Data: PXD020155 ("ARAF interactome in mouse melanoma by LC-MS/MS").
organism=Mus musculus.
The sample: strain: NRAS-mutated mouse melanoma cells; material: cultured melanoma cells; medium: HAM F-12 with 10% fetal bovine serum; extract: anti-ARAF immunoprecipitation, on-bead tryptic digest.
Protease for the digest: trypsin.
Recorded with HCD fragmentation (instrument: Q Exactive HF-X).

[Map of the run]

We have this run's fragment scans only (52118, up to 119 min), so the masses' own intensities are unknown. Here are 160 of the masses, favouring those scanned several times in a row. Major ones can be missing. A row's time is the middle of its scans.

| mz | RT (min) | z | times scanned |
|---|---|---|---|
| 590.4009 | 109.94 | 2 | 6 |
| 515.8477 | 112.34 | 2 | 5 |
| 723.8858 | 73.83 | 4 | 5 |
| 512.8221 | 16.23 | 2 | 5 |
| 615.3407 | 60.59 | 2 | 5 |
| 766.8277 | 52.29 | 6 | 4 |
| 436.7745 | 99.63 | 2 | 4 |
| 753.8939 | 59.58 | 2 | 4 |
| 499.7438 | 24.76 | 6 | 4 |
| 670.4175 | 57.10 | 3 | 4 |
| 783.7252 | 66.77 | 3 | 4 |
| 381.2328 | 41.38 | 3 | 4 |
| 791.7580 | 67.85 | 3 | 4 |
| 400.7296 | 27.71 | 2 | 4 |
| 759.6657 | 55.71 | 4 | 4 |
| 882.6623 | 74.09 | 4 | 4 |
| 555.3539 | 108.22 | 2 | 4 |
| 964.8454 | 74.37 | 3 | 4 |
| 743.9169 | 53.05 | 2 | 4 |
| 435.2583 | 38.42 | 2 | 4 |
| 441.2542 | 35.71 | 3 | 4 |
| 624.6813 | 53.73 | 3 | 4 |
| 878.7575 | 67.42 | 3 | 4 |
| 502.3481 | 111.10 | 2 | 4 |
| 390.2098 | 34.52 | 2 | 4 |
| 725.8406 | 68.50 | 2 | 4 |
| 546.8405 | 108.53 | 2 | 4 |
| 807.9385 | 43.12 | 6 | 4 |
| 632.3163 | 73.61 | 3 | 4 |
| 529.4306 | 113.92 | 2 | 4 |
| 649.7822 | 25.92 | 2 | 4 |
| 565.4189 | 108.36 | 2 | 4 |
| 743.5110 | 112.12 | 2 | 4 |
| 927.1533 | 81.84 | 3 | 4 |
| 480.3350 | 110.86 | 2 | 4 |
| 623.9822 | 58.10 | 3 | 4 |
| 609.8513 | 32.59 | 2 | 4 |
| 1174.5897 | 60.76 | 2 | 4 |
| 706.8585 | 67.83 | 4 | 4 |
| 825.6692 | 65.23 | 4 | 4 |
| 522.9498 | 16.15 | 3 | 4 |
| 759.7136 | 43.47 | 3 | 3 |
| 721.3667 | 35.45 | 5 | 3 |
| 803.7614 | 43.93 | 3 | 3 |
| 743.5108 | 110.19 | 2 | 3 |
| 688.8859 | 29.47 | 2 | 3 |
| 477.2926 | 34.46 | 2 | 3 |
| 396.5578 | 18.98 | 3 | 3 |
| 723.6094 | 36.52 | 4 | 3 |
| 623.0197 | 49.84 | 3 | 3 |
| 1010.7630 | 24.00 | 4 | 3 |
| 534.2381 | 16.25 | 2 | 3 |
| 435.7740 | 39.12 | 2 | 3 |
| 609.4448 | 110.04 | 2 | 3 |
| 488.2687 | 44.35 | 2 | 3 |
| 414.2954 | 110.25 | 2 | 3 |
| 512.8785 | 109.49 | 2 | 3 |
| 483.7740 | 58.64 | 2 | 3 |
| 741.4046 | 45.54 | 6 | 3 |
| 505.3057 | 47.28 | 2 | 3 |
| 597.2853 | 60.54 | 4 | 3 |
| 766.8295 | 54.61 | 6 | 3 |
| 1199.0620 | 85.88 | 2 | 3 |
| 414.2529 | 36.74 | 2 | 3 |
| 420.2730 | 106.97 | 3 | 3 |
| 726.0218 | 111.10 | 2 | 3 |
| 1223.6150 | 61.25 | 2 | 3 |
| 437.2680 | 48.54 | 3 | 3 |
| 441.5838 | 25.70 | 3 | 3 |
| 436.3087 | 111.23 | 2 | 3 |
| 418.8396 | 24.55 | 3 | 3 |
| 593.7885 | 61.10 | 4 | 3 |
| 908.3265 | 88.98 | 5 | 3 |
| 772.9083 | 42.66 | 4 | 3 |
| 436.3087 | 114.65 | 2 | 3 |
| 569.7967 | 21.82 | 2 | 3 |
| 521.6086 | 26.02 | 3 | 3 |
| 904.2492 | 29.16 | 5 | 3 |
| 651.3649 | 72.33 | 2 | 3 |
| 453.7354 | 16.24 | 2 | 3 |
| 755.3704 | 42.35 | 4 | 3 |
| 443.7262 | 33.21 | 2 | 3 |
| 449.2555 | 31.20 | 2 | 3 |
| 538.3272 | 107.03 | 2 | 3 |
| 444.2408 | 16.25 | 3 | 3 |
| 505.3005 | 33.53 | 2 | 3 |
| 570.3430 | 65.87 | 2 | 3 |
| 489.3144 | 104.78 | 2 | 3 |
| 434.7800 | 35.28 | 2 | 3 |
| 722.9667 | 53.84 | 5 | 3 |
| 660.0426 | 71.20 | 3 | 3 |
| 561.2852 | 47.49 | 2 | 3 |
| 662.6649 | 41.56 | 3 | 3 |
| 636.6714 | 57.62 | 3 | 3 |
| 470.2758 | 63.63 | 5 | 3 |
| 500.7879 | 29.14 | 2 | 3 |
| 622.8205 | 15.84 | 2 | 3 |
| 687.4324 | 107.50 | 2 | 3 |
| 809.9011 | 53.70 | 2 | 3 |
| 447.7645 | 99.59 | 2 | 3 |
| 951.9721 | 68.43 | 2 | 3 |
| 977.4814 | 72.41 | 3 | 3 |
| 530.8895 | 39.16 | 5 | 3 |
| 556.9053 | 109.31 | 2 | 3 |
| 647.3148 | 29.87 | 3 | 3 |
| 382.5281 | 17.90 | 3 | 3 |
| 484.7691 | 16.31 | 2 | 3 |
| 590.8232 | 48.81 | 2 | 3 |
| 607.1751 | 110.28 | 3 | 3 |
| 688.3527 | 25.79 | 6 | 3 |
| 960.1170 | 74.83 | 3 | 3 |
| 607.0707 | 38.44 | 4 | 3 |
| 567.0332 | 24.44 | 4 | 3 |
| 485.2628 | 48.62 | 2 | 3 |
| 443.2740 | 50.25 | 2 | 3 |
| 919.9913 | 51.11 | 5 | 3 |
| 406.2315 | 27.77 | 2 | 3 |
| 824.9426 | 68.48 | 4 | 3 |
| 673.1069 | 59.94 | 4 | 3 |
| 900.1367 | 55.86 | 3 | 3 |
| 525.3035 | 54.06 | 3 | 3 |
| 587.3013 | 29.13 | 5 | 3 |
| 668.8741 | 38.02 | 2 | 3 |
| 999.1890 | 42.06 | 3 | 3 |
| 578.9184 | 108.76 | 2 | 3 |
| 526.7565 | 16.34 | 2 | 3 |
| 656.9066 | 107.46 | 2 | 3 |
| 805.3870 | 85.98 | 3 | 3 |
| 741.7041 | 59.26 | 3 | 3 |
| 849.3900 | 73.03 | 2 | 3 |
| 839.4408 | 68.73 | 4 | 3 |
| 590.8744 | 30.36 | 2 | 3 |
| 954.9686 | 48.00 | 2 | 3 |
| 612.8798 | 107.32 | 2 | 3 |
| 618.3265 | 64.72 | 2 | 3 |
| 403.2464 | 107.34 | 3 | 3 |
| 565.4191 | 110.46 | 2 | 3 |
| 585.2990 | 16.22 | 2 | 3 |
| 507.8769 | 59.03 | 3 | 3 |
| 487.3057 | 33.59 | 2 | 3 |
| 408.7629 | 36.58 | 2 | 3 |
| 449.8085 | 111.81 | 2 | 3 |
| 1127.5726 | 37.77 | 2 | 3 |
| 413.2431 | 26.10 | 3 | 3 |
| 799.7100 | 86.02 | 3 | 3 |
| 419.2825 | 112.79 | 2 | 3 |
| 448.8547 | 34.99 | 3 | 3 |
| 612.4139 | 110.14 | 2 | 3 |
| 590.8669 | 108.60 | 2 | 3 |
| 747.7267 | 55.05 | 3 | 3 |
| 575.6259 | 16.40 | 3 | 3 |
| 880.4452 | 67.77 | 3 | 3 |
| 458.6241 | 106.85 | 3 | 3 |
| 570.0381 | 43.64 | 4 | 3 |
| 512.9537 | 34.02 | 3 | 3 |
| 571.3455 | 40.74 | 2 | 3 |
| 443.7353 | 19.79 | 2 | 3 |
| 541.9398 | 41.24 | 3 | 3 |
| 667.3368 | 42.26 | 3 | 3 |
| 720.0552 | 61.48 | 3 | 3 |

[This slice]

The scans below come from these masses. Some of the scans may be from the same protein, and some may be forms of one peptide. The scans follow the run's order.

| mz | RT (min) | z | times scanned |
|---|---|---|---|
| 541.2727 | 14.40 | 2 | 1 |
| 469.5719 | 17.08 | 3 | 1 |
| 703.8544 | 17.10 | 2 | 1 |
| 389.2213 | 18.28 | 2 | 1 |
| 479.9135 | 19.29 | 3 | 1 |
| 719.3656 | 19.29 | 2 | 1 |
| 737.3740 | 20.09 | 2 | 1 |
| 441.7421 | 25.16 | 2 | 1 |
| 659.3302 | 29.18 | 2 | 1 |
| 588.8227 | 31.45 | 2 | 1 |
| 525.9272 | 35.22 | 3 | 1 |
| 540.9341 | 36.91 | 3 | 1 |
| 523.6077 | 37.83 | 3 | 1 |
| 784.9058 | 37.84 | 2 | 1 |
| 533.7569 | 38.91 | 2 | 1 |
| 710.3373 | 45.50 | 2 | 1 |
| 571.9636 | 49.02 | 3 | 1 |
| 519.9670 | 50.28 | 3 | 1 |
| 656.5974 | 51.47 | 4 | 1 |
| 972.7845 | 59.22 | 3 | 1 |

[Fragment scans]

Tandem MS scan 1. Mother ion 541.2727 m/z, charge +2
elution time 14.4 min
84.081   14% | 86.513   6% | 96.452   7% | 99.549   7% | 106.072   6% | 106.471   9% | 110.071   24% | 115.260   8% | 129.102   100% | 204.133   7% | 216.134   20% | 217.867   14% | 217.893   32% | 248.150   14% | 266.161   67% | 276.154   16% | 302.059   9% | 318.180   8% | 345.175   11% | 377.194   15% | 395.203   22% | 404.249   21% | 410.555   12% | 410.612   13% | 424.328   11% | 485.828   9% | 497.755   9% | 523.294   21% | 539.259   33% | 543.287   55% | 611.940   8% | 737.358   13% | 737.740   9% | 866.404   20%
Ion assignments:
84.081 → immonium K-17
110.071 → immonium H
129.102 → y1-18
204.133 → y2
216.134 → b2
318.180 → y3
345.175 → b3
497.755 → y9^2+
539.259 → b5
543.287 → y5
737.358 → y7
866.404 → y8
ID: SKEGHPQNGK [near certain]

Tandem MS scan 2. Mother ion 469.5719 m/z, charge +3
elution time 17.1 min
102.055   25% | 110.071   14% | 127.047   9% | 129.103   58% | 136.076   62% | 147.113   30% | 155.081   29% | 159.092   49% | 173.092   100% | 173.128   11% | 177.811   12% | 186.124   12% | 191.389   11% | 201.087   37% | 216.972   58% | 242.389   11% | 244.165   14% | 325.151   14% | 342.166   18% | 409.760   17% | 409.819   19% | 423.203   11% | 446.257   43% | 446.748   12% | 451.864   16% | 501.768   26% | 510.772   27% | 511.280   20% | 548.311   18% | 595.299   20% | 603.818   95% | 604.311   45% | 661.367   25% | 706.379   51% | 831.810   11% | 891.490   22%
Ion assignments:
102.055 → immonium E
129.103 → y1-18
147.113 → y1
159.092 → immonium W
173.092 → a2
186.124 → GK internal
201.087 → b2
342.166 → b6-18^2+
446.257 → y9^2+
501.768 → y10-18^2+
510.772 → y10^2+
548.311 → y5
595.299 → y11-17^2+
603.818 → y11^2+
706.379 → y7
891.490 → y9
ID: AEWEGKGTASRSK [near certain]

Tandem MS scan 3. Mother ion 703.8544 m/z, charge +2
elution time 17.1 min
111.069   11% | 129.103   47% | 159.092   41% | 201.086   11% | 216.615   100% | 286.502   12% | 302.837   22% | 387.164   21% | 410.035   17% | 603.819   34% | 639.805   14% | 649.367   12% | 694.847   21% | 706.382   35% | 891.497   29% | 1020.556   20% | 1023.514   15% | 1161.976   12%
Same neutral mass as scan 2, at another charge and at about the same time. Shared peaks include that scan's b2, y7, y9 and y11^2+.
Ion assignments:
129.103 → y1-18
159.092 → immonium W
201.086 → b2
387.164 → b3
603.819 → y11^2+
649.367 → y6
694.847 → p-18^2+
706.382 → y7
891.497 → y9
1020.556 → y10
ID: AEWEGKGTASRSK [very likely]

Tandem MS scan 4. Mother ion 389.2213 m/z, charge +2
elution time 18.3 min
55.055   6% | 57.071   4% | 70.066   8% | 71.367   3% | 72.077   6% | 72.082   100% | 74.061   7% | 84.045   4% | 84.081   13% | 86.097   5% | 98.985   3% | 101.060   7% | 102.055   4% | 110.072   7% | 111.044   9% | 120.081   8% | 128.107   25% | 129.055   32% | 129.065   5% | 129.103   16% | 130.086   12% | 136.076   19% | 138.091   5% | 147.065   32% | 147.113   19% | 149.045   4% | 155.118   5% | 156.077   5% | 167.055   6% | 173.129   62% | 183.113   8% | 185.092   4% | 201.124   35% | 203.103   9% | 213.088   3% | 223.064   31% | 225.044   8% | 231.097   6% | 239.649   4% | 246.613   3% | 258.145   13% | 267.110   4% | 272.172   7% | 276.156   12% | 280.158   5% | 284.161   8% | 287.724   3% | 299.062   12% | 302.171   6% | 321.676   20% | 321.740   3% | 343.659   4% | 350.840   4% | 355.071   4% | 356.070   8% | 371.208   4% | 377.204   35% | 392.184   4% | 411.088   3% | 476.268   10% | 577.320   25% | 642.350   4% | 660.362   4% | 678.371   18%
Ion assignments:
72.082 → immonium V
74.061 → immonium T
84.045 → immonium E-18
84.081 → immonium K-17
102.055 → immonium E
129.103 → y1-18
130.086 → y1-17
147.113 → y1
173.129 → a2
183.113 → b2-18
185.092 → TT-18 internal
201.124 → b2
203.103 → TT internal
213.088 → TE-18 internal
231.097 → TE internal
258.145 → y2-18
276.156 → y2
280.158 → y5-18^2+
284.161 → b3-18
302.171 → b3
377.204 → y3
476.268 → y4
577.320 → y5
660.362 → y6-18
678.371 → y6
ID: VTTVTEK [near certain]

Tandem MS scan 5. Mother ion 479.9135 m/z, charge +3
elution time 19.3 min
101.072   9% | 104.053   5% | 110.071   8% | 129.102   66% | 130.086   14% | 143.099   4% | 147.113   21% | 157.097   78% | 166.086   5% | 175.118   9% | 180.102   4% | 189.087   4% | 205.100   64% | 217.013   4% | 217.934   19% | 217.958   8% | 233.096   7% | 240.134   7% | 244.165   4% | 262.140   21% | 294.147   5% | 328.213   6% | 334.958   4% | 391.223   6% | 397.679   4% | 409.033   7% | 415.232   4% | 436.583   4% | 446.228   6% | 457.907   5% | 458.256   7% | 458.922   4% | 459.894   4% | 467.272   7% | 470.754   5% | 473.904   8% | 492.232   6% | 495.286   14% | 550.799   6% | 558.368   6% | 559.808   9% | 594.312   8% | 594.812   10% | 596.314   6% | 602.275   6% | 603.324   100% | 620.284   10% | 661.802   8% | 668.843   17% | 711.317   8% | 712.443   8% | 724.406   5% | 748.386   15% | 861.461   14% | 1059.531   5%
Ion assignments:
101.072 → immonium Q
104.053 → immonium M
129.102 → y1-18
130.086 → y1-17
147.113 → y1
205.100 → a2
233.096 → b2
262.140 → y2
446.228 → y11^3+
473.904 → p-18^3+
492.232 → y4
495.286 → y8^2+
550.799 → y9-18^2+
559.808 → y9^2+
594.312 → y10-18^2+
594.812 → y10-17^2+
602.275 → y5-18
603.324 → y10^2+
620.284 → y5
668.843 → y11^2+
748.386 → y6
861.461 → y7
ID: TMSEKLKQTEDK [near certain]

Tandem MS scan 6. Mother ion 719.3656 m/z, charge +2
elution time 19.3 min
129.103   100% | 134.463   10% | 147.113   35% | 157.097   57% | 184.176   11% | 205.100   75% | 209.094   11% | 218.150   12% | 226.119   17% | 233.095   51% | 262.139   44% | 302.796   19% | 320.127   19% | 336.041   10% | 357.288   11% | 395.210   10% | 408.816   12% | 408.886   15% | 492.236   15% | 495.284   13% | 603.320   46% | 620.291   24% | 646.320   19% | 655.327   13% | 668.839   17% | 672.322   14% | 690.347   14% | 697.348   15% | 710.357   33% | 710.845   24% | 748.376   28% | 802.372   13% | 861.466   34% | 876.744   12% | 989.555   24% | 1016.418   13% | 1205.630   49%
The same neutral mass as scan 5, at another charge and at about the same time. Shared peaks include that scan's y2, y4, y5, y6, y7, y8^2+, y10^2+ and y11^2+.
Ion assignments:
129.103 → y1-18
147.113 → y1
205.100 → a2
233.095 → b2
262.139 → y2
320.127 → b3
492.236 → y4
495.284 → y8^2+
603.320 → y10^2+
620.291 → y5
646.320 → b11^2+
668.839 → y11^2+
690.347 → b6
710.357 → p-18^2+
710.845 → p-17^2+
748.376 → y6
861.466 → y7
989.555 → y8
1205.630 → y10
ID: TMSEKLKQTEDK [near certain]

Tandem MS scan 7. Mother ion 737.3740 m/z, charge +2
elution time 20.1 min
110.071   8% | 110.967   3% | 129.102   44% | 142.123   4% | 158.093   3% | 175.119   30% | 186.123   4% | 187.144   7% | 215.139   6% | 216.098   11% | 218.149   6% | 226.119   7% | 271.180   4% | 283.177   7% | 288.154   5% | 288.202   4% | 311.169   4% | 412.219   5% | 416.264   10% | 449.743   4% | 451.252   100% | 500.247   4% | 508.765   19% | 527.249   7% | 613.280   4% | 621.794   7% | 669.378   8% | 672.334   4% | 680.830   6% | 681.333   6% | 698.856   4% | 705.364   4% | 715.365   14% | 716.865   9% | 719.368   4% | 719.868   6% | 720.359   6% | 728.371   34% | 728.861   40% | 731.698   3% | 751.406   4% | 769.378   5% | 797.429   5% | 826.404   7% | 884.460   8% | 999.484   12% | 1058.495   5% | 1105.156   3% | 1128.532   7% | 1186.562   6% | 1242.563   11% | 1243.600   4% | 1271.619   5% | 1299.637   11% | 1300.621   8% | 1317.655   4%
Ion assignments:
158.093 → y1-17
175.119 → y1
187.144 → a2
215.139 → b2
216.098 → TN internal
271.180 → y2-17
288.202 → y2
311.169 → b3-18
416.264 → y3
451.252 → y7^2+
500.247 → y8-17^2+
508.765 → y8^2+
621.794 → y10-17^2+
669.378 → y5-17
680.830 → y11^2+
681.333 → y11^2+ 13C
728.371 → p-18^2+
728.861 → p-17^2+
797.429 → y6-17
884.460 → y7-17
999.484 → y8-17
1058.495 → b9
1128.532 → y9-17
1186.562 → b10
1242.563 → y10-17
1299.637 → b11
ID: LTNEDSQNRQLR [near certain]

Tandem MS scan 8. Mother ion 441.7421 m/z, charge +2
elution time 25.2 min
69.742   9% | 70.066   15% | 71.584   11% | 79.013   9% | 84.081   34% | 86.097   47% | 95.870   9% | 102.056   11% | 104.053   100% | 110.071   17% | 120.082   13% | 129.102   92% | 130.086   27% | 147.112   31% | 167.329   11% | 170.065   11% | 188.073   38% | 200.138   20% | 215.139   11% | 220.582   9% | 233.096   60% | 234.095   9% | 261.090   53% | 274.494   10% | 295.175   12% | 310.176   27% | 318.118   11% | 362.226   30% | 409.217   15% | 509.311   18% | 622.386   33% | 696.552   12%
Ion assignments:
84.081 → immonium K-17
86.097 → immonium L/I
102.056 → immonium E
104.053 → immonium M
129.102 → y1-18
130.086 → y1-17
147.112 → y1
200.138 → AK internal
233.096 → a2
261.090 → b2
310.176 → y2
509.311 → y4
622.386 → y5
ID: MELAKYK [very likely]

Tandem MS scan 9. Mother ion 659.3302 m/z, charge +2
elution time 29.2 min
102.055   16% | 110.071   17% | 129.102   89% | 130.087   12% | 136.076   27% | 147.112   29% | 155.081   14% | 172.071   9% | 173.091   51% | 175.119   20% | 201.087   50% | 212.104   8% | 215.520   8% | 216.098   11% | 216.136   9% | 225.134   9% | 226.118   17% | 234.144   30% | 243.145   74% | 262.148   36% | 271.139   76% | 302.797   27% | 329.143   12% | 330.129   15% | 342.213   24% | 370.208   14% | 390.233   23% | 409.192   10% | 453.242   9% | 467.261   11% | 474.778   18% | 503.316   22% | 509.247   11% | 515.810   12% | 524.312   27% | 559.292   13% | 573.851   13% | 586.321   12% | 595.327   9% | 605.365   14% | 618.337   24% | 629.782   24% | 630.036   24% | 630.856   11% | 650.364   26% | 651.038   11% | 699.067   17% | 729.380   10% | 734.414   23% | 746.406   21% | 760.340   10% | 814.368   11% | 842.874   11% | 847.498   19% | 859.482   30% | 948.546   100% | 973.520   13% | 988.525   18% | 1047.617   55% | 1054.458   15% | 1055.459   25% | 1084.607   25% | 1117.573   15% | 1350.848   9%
Ion assignments:
102.055 → immonium E
129.102 → y1-18
130.087 → y1-17
147.112 → y1
173.091 → a2
201.087 → b2
330.129 → b3
390.233 → y3
503.316 → y4
559.292 → y9^2+
618.337 → y5
729.380 → y6-17
746.406 → y6
859.482 → y7
988.525 → y8
1117.573 → y9
ID: AEEELQDIKDK [near certain]

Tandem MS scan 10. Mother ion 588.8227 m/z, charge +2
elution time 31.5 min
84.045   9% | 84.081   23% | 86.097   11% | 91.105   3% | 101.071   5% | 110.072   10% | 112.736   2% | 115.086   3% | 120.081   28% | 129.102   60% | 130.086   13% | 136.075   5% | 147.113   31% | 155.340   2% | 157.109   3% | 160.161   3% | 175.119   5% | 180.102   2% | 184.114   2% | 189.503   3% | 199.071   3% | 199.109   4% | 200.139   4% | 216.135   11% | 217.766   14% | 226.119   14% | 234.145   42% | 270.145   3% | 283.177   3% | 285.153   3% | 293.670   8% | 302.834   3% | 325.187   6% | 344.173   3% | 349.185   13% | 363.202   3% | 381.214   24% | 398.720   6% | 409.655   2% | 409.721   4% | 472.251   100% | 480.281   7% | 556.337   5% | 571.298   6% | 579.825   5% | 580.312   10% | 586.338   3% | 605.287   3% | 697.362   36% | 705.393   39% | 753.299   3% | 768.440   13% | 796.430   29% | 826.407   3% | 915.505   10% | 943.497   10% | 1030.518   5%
Ion assignments:
84.045 → immonium Q-17
84.081 → immonium K-17
86.097 → immonium L/I
101.071 → immonium Q
120.081 → immonium F
129.102 → y1-18
130.086 → y1-17
147.113 → y1
216.135 → y2-18
226.119 → PQ internal
234.145 → y2
285.153 → b5^2+
325.187 → PQV internal
349.185 → b6^2+
363.202 → y3-18
381.214 → y3
398.720 → b7^2+
472.251 → b4
480.281 → y4
580.312 → p-17^2+
697.362 → b6
705.393 → y6
768.440 → a7
796.430 → b7
915.505 → a8
943.497 → b8
ID: RISDPQVFSK [near certain]

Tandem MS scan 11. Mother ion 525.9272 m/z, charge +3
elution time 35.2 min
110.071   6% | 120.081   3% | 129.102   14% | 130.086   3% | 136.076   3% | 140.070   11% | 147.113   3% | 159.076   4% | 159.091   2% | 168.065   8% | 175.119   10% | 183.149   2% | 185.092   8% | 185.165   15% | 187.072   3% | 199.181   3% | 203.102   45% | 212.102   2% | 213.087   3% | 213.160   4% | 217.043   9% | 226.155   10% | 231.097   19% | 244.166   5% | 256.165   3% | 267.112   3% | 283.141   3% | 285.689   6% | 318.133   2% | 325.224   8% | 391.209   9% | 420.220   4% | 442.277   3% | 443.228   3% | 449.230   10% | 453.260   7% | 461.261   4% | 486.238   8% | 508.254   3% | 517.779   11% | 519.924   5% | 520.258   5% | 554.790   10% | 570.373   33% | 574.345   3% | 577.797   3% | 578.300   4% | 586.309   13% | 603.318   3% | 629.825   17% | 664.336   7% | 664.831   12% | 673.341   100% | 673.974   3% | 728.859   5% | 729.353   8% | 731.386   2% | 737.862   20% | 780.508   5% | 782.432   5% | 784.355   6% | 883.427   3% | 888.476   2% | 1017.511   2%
Ion assignments:
110.071 → immonium H
120.081 → immonium F
159.091 → immonium W
175.119 → y1
203.102 → a2
213.087 → b2-18
231.097 → b2
318.133 → b3
420.220 → y9^3+
449.230 → y10^3+
453.260 → y6^2+
461.261 → y3-17
517.779 → y7^2+
519.924 → p-18^3+
520.258 → p-18^3+ 13C
574.345 → y4-17
577.797 → y8-17^2+
578.300 → y8-17^2+ 13C
586.309 → y8^2+
629.825 → y9^2+
664.336 → y10-18^2+
664.831 → y10-17^2+
673.341 → y10^2+
728.859 → y11-18^2+
729.353 → y11-17^2+
737.862 → y11^2+
888.476 → y6-17
ID: TESSHEQWLFRR [near certain]

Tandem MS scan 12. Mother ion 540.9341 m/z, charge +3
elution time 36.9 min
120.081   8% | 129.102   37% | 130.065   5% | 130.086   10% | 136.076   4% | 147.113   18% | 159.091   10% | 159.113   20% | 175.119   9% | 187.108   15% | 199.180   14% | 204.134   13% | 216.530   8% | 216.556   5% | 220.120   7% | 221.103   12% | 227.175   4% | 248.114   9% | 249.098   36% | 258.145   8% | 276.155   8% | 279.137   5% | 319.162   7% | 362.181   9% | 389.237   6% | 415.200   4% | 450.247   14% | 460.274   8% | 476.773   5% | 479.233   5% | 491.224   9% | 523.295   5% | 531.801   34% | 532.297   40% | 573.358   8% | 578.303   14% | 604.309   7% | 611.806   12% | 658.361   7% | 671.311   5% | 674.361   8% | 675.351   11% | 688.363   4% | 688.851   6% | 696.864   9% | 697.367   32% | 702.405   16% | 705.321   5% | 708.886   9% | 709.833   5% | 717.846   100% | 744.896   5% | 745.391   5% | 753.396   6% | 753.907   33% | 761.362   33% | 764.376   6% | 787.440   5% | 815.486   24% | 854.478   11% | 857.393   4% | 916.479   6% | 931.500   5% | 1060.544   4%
Ion assignments:
120.081 → immonium F
159.091 → immonium W
159.113 → a2
175.119 → y1
187.108 → b2
450.247 → y3
578.303 → y4
611.806 → y9^2+
671.311 → PDRQSS internal
717.846 → y11^2+
761.362 → y12^2+
764.376 → y5
ID: VSPDRQSSWQFQR [near certain]

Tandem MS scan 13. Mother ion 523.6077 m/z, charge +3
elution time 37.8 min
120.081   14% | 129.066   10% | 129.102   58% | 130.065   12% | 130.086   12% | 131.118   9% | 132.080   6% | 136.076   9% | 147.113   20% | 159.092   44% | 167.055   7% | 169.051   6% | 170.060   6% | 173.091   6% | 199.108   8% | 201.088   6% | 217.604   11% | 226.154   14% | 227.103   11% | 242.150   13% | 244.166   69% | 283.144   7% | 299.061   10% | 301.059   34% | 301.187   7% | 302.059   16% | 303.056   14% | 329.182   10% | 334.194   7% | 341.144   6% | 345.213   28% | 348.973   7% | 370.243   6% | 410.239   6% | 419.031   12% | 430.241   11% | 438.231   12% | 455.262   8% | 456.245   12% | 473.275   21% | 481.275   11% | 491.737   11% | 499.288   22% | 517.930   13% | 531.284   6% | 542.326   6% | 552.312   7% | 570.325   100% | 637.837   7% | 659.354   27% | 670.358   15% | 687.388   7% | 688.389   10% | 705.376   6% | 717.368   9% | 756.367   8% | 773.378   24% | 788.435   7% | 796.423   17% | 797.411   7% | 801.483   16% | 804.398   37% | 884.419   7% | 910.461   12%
Ion assignments:
129.066 → b2
129.102 → y1-18
130.086 → y1-17
147.113 → y1
159.092 → immonium W
173.091 → EA-28 internal
199.108 → TP internal
201.088 → EA internal
226.154 → y2-18
227.103 → PE internal
242.150 → b3
244.166 → y2
329.182 → KEA internal
334.194 → b7^2+
341.144 → PEN internal
345.213 → y3
370.243 → b4
455.262 → y4-18
456.245 → y4-17
473.275 → y4
481.275 → b5-18
491.737 → y8-17^2+
499.288 → b5
517.930 → p-17^3+
542.326 → a6
552.312 → b6-18
570.325 → b6
659.354 → y5
756.367 → y6-17
796.423 → b8
884.419 → y7-18
910.461 → b9
ID: AGLKEAPENWQTPK [near certain]

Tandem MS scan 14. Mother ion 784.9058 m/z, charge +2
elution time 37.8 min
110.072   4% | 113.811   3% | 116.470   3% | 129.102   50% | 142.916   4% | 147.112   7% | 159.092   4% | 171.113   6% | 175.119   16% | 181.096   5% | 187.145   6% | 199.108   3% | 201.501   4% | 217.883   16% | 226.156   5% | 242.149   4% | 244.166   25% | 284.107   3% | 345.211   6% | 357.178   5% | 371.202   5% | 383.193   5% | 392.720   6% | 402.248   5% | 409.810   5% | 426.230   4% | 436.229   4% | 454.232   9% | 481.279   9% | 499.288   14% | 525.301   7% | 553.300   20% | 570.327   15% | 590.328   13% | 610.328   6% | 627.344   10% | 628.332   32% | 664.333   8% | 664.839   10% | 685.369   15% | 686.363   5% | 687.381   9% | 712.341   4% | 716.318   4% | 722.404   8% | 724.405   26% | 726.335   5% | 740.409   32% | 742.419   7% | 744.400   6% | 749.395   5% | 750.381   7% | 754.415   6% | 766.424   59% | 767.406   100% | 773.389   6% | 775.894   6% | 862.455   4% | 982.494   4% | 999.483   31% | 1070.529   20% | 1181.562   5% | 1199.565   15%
The same neutral mass as scan 13, in a different charge state and at about the same time. Shared peaks include that scan's b3, b5, b6, y1, y2 and y3.
Ion assignments:
129.102 → y1-18
147.112 → y1
159.092 → immonium W
226.156 → y2-18
242.149 → b3
244.166 → y2
345.211 → y3
426.230 → KEAP internal
481.279 → b5-18
499.288 → b5
553.300 → b6-17
570.327 → b6
664.333 → y11^2+
664.839 → y11^2+ 13C
749.395 → y13^2+
773.389 → y6
775.894 → p-18^2+
999.483 → y8
1070.529 → y9
1181.562 → y10-18
1199.565 → y10
ID: AGLKEAPENWQTPK [near certain]

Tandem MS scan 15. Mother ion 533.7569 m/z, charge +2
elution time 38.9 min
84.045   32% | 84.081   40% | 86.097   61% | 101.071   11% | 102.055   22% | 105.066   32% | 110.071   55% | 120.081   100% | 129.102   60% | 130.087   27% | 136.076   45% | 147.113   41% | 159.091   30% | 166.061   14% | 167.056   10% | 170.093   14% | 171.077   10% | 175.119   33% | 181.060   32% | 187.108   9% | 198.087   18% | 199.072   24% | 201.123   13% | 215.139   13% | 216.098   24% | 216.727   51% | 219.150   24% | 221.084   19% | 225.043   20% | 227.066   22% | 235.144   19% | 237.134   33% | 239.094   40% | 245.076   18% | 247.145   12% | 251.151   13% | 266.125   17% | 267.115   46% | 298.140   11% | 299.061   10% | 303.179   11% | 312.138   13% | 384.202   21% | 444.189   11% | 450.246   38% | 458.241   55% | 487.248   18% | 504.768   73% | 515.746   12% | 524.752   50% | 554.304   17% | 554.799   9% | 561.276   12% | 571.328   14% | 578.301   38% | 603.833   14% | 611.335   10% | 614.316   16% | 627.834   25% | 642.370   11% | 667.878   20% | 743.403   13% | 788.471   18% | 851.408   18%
Relative to scan 12, the neutral mass is about 554.28 Da lighter. Shared peaks include that scan's y1, y3 and y4.
Ion assignments:
84.045 → immonium Q-17
101.071 → a1
120.081 → immonium F
159.091 → immonium W
175.119 → y1
198.087 → b2-18
199.072 → b2-17
216.098 → b2
303.179 → y2
450.246 → y3
524.752 → p-18^2+
561.276 → y4-17
578.301 → y4
851.408 → y6
ID: QSSWQFQR [near certain]

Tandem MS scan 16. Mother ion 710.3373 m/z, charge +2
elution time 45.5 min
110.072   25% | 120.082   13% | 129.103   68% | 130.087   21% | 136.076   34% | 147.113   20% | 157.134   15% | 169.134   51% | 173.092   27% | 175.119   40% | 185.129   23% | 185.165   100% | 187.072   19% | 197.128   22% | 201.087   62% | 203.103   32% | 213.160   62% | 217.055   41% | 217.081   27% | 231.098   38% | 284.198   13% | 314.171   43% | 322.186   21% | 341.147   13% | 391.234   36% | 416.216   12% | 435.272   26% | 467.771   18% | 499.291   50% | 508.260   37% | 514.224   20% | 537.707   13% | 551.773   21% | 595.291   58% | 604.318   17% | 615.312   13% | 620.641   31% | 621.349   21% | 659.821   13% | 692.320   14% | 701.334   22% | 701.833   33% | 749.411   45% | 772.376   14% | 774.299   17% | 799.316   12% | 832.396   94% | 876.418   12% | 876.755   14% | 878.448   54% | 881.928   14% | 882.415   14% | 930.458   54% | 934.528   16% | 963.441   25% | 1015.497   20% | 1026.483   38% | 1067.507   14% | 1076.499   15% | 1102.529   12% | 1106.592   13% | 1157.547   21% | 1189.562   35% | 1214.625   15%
Against scan 11, the neutral mass is about 156.10 Da lighter. The peaks in common include scan 11's b2 and y1. Shifted by that mass, divided by the ion's charge: scan 11's y8^2+ to 508.260 (y7^2+ here), y9^2+ to 551.773 (y8^2+ here), y10^2+ to 595.291 (y9^2+ here), y11^2+ to 659.821 (y10^2+ here).
Ion assignments:
110.072 → immonium H
120.082 → immonium F
175.119 → y1
203.103 → a2
231.098 → b2
322.186 → y2
435.272 → y3
508.260 → y7^2+
551.773 → y8^2+
595.291 → y9^2+
604.318 → y4-17
621.349 → y4
659.821 → y10^2+
701.334 → p-18^2+
701.833 → p-17^2+
749.411 → y5
799.316 → b7
878.448 → y6
1015.497 → y7
1102.529 → y8
1189.562 → y9
ID: TESSHEQWLFR [near certain]

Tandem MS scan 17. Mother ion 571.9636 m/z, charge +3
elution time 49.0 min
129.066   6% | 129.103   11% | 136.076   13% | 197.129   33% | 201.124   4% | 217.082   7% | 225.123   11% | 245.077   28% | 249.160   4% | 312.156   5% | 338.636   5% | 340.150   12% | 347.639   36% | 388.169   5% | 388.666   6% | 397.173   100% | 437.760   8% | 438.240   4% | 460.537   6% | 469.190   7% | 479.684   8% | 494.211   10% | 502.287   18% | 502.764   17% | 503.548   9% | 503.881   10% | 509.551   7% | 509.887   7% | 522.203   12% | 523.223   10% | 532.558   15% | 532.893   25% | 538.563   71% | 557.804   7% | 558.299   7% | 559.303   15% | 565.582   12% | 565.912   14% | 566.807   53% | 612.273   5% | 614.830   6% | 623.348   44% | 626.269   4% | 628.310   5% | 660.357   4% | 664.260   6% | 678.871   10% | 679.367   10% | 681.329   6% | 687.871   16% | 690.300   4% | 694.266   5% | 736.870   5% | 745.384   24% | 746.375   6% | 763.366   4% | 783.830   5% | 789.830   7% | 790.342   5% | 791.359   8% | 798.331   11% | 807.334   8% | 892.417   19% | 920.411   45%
Ion assignments:
129.103 → y1-18
197.129 → a2
225.123 → b2
312.156 → a3
340.150 → b3
437.760 → y7^2+
469.190 → b4
502.287 → y8^2+
557.804 → y9-18^2+
558.299 → y9-17^2+
566.807 → y9^2+
614.830 → y10-17^2+
623.348 → y10^2+
678.871 → y11-18^2+
679.367 → y11-18^2+ 13C
687.871 → y11^2+
736.870 → y12-17^2+
745.384 → y12^2+
ID: (-17.03)-QIDELEETNRSLRK [very likely]

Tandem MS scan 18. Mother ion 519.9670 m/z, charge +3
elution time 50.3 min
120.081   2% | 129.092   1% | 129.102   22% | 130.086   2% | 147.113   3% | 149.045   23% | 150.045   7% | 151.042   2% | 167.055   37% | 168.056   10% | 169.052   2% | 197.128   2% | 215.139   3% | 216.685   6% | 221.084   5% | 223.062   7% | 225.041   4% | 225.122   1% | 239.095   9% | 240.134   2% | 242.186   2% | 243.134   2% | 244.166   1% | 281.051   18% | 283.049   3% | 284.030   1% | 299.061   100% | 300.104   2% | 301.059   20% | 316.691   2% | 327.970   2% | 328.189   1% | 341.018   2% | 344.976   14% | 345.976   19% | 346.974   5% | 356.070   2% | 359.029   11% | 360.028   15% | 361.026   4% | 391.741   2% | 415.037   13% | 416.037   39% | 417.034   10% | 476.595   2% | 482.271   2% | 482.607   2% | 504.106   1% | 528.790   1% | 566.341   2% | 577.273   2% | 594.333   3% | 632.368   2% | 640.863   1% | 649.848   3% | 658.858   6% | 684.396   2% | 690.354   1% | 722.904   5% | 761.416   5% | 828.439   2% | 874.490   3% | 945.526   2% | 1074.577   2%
Ion assignments:
129.102 → y1-18
130.086 → y1-17
147.113 → y1
242.186 → b2
316.691 → y5^2+
482.271 → y12^3+
482.607 → y12^3+ 13C
528.790 → y9-18^2+
594.333 → y10^2+
632.368 → y5
649.848 → y11-18^2+
658.858 → y11^2+
684.396 → b6
722.904 → y12^2+
761.416 → y6
874.490 → y7
945.526 → y8
1074.577 → y9
ID: IKELEAIESRLEK [very likely]

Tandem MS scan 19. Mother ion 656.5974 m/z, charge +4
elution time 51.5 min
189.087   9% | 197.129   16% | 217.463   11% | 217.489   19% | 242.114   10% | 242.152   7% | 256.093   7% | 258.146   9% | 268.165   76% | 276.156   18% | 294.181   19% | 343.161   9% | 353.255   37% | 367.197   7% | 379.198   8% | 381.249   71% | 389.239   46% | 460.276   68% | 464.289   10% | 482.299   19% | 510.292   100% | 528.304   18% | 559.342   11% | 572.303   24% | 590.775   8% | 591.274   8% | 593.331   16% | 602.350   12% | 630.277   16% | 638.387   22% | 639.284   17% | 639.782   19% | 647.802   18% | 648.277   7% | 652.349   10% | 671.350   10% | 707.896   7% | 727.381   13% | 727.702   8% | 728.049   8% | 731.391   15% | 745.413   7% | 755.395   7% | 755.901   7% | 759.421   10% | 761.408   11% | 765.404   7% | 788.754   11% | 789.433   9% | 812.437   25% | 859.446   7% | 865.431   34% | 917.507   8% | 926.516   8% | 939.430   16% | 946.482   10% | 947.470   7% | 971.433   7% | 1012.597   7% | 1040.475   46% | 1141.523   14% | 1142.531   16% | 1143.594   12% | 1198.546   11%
Ion assignments:
189.087 → b2
242.114 → b3-18
602.350 → y5
727.381 → y18^3+
731.391 → y6
788.754 → y20^3+
812.437 → y21^3+
859.446 → y7
946.482 → y8
ID: STAALHQENNKIKELSQEVENLK [very likely]

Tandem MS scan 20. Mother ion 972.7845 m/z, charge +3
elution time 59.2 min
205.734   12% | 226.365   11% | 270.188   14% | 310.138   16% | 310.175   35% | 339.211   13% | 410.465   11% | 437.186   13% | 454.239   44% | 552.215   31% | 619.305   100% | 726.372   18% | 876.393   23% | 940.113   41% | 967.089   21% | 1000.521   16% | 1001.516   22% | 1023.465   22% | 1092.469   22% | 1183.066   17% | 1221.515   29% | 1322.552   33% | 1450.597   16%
Ion assignments:
270.188 → b2
310.138 → PPD internal
310.175 → y2
339.211 → b3-98
437.186 → b3
454.239 → b4-98
552.215 → b4
619.305 → y5
876.393 → b7
940.113 → p-98^3+
967.089 → p-17^3+
1023.465 → b8
1092.469 → y10
1183.066 → y21^2+
1221.515 → y11
1322.552 → y12
1450.597 → y13
ID: RIS(+79.97)DPQVFSKEVQTEAADSEPPDYK [very likely]

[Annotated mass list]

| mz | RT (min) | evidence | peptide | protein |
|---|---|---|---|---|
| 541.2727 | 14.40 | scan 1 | SKEGHPQNGK | Filip1l |
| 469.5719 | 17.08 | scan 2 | AEWEGKGTASRSK | Wdr26 |
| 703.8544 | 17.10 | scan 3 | AEWEGKGTASRSK | Wdr26 |
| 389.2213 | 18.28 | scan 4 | VTTVTEK | Filip1l |
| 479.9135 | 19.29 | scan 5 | TMSEKLKQTEDK | Filip1l |
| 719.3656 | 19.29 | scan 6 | TMSEKLKQTEDK | Filip1l |
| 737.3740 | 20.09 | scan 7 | LTNEDSQNRQLR | Filip1l |
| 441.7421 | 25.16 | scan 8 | MELAKYK | Filip1l |
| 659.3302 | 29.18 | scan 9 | AEEELQDIKDK | Filip1l |
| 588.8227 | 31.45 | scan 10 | RISDPQVFSK | Filip1l |
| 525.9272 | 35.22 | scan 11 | TESSHEQWLFRR | Filip1l |
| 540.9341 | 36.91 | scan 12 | VSPDRQSSWQFQR | Filip1l |
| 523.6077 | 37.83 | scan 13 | AGLKEAPENWQTPK | Aurkaip1 |
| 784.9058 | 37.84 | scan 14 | AGLKEAPENWQTPK | Aurkaip1 |
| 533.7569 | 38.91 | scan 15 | QSSWQFQR | Filip1l |
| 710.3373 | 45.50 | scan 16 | TESSHEQWLFR | Filip1l |
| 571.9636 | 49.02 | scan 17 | (-17.03)-QIDELEETNRSLRK | Filip1l |
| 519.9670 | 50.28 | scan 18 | IKELEAIESRLEK | Filip1l |
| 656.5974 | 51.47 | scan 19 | STAALHQENNKIKELSQEVENLK | Filip1l |
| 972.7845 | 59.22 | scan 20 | RIS(+79.97)DPQVFSKEVQTEAADSEPPDYK | Filip1l |

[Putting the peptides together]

- Scans 1, 4, 5, 6, 7, 8, 9, 10, 11, 12, 15, 16, 17, 18, 19 and 20: 15 peptides of Filamin A-interacting protein 1-like (Filip1l, Q6P6L0). These scans cover residues 311-322, 331-355, 467-479, 504-515, 530-536, 612-634, 680-686, 691-702, 787-811, 866-875 and 1032-1044 of its 1131 residues.